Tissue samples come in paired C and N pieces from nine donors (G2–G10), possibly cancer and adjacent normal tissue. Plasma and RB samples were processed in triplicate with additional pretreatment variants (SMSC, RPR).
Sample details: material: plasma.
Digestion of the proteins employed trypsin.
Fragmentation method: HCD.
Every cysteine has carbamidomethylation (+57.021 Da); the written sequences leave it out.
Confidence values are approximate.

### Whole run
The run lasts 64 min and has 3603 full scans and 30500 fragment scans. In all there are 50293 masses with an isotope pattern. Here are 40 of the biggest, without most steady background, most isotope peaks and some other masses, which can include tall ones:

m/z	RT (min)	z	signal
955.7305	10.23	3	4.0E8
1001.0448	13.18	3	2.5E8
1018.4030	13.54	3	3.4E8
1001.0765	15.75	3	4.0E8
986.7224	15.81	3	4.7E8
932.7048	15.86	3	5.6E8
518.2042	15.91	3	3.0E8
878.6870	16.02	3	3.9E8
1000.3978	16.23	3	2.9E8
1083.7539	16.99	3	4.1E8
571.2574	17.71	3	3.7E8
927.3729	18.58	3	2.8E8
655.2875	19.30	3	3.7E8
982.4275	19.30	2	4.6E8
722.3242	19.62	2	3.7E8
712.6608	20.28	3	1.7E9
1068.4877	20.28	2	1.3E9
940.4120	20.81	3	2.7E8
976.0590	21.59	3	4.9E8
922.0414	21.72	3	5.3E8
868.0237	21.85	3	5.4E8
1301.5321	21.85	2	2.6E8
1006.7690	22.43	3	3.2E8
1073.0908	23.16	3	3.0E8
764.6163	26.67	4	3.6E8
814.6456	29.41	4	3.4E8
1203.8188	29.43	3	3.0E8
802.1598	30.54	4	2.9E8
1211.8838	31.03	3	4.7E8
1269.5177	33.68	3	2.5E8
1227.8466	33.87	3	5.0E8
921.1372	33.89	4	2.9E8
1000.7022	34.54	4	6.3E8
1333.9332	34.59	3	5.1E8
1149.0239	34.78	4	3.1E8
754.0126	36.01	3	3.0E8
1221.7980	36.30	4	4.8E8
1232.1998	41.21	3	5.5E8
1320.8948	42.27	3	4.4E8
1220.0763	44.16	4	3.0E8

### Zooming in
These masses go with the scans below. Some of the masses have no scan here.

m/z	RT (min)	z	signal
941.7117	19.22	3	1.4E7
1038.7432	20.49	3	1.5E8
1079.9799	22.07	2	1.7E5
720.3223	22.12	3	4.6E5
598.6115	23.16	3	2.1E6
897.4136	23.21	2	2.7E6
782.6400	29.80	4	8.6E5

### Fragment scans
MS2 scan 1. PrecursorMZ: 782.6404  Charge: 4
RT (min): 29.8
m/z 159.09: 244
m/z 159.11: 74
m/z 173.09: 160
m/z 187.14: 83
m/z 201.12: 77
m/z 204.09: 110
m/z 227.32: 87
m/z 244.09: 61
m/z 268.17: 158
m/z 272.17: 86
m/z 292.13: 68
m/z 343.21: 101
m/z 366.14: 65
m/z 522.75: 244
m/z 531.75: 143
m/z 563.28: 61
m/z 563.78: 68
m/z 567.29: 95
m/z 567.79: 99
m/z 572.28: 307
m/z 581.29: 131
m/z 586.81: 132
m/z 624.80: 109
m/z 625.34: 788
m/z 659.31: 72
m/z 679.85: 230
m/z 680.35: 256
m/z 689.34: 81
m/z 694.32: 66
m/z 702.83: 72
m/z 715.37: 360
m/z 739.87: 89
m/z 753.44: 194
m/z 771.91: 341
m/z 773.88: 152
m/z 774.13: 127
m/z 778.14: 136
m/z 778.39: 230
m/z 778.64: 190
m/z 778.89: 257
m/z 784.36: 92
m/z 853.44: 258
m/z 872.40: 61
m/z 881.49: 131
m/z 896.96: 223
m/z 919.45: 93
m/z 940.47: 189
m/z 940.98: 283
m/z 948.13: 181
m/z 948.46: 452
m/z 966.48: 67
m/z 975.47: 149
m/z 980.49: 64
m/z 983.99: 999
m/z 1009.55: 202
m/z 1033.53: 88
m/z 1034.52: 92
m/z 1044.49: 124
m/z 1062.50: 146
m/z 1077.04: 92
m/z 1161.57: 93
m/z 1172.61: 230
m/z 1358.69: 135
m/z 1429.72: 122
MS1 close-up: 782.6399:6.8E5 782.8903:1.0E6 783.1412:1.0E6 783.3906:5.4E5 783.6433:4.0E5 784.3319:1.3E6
Assignments: y2 +PR at 272.17; y3 +A at 343.21; y6 +PGQ at 625.34; y7 +K at 753.44; y8 +Q at 881.49; y9 +Q at 1009.55; y10 +Y at 1172.61; y10++ at 586.81; y11 +W at 1358.69; y11++ at 679.85; y12 +A at 1429.72; y12++ at 715.37; y13++ +L at 771.91; y14++ +Y at 853.44; y15++ +S at 896.96; y16++ +S at 940.47; y17++ +S at 983.99; y18++ +V at 1033.53; y19++ +S at 1077.04; y25+++ at 948.13; b2 +AT at 173.09; b6 at 689.34; b9 +ASQ at 975.47; b10 +S at 1062.50; b10++ at 531.75; b11 +V at 1161.57; b11++ at 581.29; b12++ +S at 624.80; b3-H2O at 268.17; b10-H2O at 1044.49; b10-H2O++ at 522.75; b11-H2O++ at 572.28; b13-H2O++ at 659.31; b14-H2O++ at 702.83; b15-H2O++ at 784.36; parent-H2O++++ at 778.14; parent-NH3++++ at 778.39; LS internal at 201.12; YQ internal at 292.13; Imm-W at 159.09; y11++ 13C at 680.35; parent-NH3++++ 13C at 778.64; parent-NH3++++ 13C2 at 778.89; y16++ 13C at 940.98; y25+++ 13C at 948.46
ID: ATLSCRASQSVSSSYLAWYQQKPGQAPR 0.99

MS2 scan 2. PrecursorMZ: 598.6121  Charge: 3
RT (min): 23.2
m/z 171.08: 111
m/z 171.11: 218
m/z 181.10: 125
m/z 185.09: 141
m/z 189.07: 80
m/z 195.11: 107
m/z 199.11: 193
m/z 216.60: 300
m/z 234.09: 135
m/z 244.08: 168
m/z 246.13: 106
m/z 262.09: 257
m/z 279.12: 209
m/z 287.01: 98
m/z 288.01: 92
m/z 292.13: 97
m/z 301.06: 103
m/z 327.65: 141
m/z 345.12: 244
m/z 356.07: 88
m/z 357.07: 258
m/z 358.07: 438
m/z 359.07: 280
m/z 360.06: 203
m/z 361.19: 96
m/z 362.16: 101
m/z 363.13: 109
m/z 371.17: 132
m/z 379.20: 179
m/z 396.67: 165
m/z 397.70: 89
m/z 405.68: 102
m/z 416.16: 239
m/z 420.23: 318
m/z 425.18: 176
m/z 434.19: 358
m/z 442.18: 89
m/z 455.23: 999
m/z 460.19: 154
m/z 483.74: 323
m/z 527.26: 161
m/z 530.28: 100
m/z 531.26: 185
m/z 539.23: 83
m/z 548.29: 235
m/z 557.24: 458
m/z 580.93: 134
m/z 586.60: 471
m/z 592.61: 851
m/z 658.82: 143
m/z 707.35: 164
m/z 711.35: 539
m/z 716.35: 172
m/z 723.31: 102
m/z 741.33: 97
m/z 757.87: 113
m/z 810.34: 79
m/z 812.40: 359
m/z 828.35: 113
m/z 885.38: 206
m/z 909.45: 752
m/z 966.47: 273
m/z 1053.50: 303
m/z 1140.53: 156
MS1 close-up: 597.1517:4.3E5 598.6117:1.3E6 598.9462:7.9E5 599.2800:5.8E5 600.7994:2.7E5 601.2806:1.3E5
Assignments: y3 +CLK at 420.23; y4 +Q at 548.29; y5 +Y at 711.35; y6 +T at 812.40; y7 +P at 909.45; y7++ at 455.23; y8 +G at 966.47; y8++ at 483.74; y9 +S at 1053.50; y9++ at 527.26; y10 +S at 1140.53; y13++ +PPP at 716.35; b2 +CT at 262.09; b3 +T at 363.13; b4 +P at 460.19; b5 +P at 557.24; b7 +PS at 741.33; b8 +S at 828.35; b9 +G at 885.38; y4-H2O at 530.28; y4-NH3 at 531.26; y6-H2O++ at 397.70; y12-H2O++ at 658.82; y13-H2O++ at 707.35; y14-H2O++ at 757.87; b2-H2O at 244.08; b3-H2O at 345.12; b4-H2O at 442.18; b5-H2O at 539.23; b7-H2O at 723.31; b8-H2O at 810.34; a2 at 234.09; parent-H2O+++ at 592.61; TP-CO internal at 171.11; TP-H2O internal at 181.10; PS internal at 185.09; PP internal at 195.11; TP internal at 199.11; YQ internal at 292.13; PPPS internal at 379.20
ID: CTTPPPSSGPTYQCLK 0.99

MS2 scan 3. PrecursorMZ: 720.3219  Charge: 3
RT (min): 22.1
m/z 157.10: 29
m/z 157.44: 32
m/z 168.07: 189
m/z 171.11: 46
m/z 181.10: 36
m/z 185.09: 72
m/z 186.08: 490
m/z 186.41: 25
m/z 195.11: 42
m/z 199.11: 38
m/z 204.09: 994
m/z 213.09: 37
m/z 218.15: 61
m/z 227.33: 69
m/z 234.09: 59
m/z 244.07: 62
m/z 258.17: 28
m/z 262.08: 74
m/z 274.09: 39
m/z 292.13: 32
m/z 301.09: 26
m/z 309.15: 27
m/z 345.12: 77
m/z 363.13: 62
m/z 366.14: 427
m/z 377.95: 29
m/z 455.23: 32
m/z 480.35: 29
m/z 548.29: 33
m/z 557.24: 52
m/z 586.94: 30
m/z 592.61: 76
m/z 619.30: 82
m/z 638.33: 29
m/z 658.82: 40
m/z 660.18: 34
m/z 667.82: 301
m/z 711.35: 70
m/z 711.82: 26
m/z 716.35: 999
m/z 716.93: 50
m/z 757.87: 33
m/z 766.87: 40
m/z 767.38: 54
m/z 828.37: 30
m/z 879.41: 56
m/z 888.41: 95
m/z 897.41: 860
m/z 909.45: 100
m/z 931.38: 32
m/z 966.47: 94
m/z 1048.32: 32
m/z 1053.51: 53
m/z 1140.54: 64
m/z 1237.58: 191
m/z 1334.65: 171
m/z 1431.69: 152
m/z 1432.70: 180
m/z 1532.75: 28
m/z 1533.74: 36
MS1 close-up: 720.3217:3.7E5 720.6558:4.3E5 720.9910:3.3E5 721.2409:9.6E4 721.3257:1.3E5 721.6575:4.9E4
Assignments: y4 at 548.29; y5 +Y at 711.35; y7 +PT at 909.45; y7++ at 455.23; y8 +G at 966.47; y9 +S at 1053.51; y10 +S at 1140.54; y11 +P at 1237.58; y11++ at 619.30; y12 +P at 1334.65; y12++ at 667.82; y13 +P at 1431.69; y13++ at 716.35; y14 +T at 1532.75; y14++ at 766.87; b2 +CT at 262.08; b3 +T at 363.13; b5 +PP at 557.24; y12-H2O++ at 658.82; y14-H2O++ at 757.87; b2-H2O at 244.07; b3-H2O at 345.12; a2 at 234.09; HexNAc-2H2O at 168.07; HexNAc-H2O at 186.08; HexNAc at 204.09; HexHexNAc at 366.14; Y0++ at 897.41; PS-CO internal at 157.10; TP-CO internal at 171.11; TP-H2O internal at 181.10; PS internal at 185.09; PP internal at 195.11; TP internal at 199.11; YQ internal at 292.13; y14++ 13C at 767.38; y13 13C at 1432.70; y14 13C at 1533.74
ID: CTTPPPSSGPTYQCLK + O-linked sugar of composition HexNAc1Hex1 (+365.132 Da) (site open) 0.90

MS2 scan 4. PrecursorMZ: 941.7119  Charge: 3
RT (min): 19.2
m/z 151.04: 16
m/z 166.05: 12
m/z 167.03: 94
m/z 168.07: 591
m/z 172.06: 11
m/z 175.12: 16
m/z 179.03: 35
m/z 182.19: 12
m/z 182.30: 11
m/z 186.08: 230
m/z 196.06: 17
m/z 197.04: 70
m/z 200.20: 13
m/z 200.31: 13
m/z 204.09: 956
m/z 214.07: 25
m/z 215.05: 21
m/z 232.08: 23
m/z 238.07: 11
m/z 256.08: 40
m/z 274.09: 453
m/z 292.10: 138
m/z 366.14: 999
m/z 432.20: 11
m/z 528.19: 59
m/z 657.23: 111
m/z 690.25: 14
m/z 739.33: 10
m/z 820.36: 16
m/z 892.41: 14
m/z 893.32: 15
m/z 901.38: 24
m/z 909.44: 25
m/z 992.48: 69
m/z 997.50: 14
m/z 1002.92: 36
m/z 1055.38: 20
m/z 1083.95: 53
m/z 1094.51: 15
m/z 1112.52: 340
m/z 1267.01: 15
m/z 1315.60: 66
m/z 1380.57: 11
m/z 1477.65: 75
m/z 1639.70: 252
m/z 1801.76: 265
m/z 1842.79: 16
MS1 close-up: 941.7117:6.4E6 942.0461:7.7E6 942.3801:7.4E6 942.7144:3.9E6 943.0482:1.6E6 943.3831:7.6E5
Assignments: none
ID: none found

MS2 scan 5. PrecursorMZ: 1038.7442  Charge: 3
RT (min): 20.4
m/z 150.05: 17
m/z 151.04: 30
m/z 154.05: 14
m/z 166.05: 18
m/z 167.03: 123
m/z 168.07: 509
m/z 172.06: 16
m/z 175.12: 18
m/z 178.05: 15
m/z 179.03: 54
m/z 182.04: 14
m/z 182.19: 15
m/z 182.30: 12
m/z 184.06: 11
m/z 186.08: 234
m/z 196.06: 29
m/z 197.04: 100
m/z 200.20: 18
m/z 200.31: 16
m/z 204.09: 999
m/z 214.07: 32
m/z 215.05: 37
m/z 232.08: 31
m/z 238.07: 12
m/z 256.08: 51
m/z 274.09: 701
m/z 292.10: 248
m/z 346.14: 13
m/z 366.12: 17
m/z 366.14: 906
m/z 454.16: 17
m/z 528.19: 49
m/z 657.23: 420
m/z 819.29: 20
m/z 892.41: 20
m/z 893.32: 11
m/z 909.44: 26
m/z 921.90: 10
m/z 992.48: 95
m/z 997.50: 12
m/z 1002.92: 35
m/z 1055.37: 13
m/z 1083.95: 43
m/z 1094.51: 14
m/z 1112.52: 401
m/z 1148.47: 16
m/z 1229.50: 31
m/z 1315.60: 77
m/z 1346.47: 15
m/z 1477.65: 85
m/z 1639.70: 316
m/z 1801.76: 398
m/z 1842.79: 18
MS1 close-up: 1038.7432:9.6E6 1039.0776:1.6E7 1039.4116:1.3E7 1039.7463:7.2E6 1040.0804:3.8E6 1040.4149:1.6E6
Assignments: none
ID: unidentified

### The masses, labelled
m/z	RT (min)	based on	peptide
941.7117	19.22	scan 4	unlabelled
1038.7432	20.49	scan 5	unlabelled
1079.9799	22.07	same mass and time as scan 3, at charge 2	CTTPPPSSGPTYQCLK with O-linked sugar of composition HexNAc1Hex1 (+365.132 Da) (unlocalised)
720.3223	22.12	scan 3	CTTPPPSSGPTYQCLK with O-linked sugar of composition HexNAc1Hex1 (+365.132 Da) (unlocalised)
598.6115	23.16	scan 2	CTTPPPSSGPTYQCLK
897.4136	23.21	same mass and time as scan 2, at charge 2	CTTPPPSSGPTYQCLK
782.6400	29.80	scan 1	ATLSCRASQSVSSSYLAWYQQKPGQAPR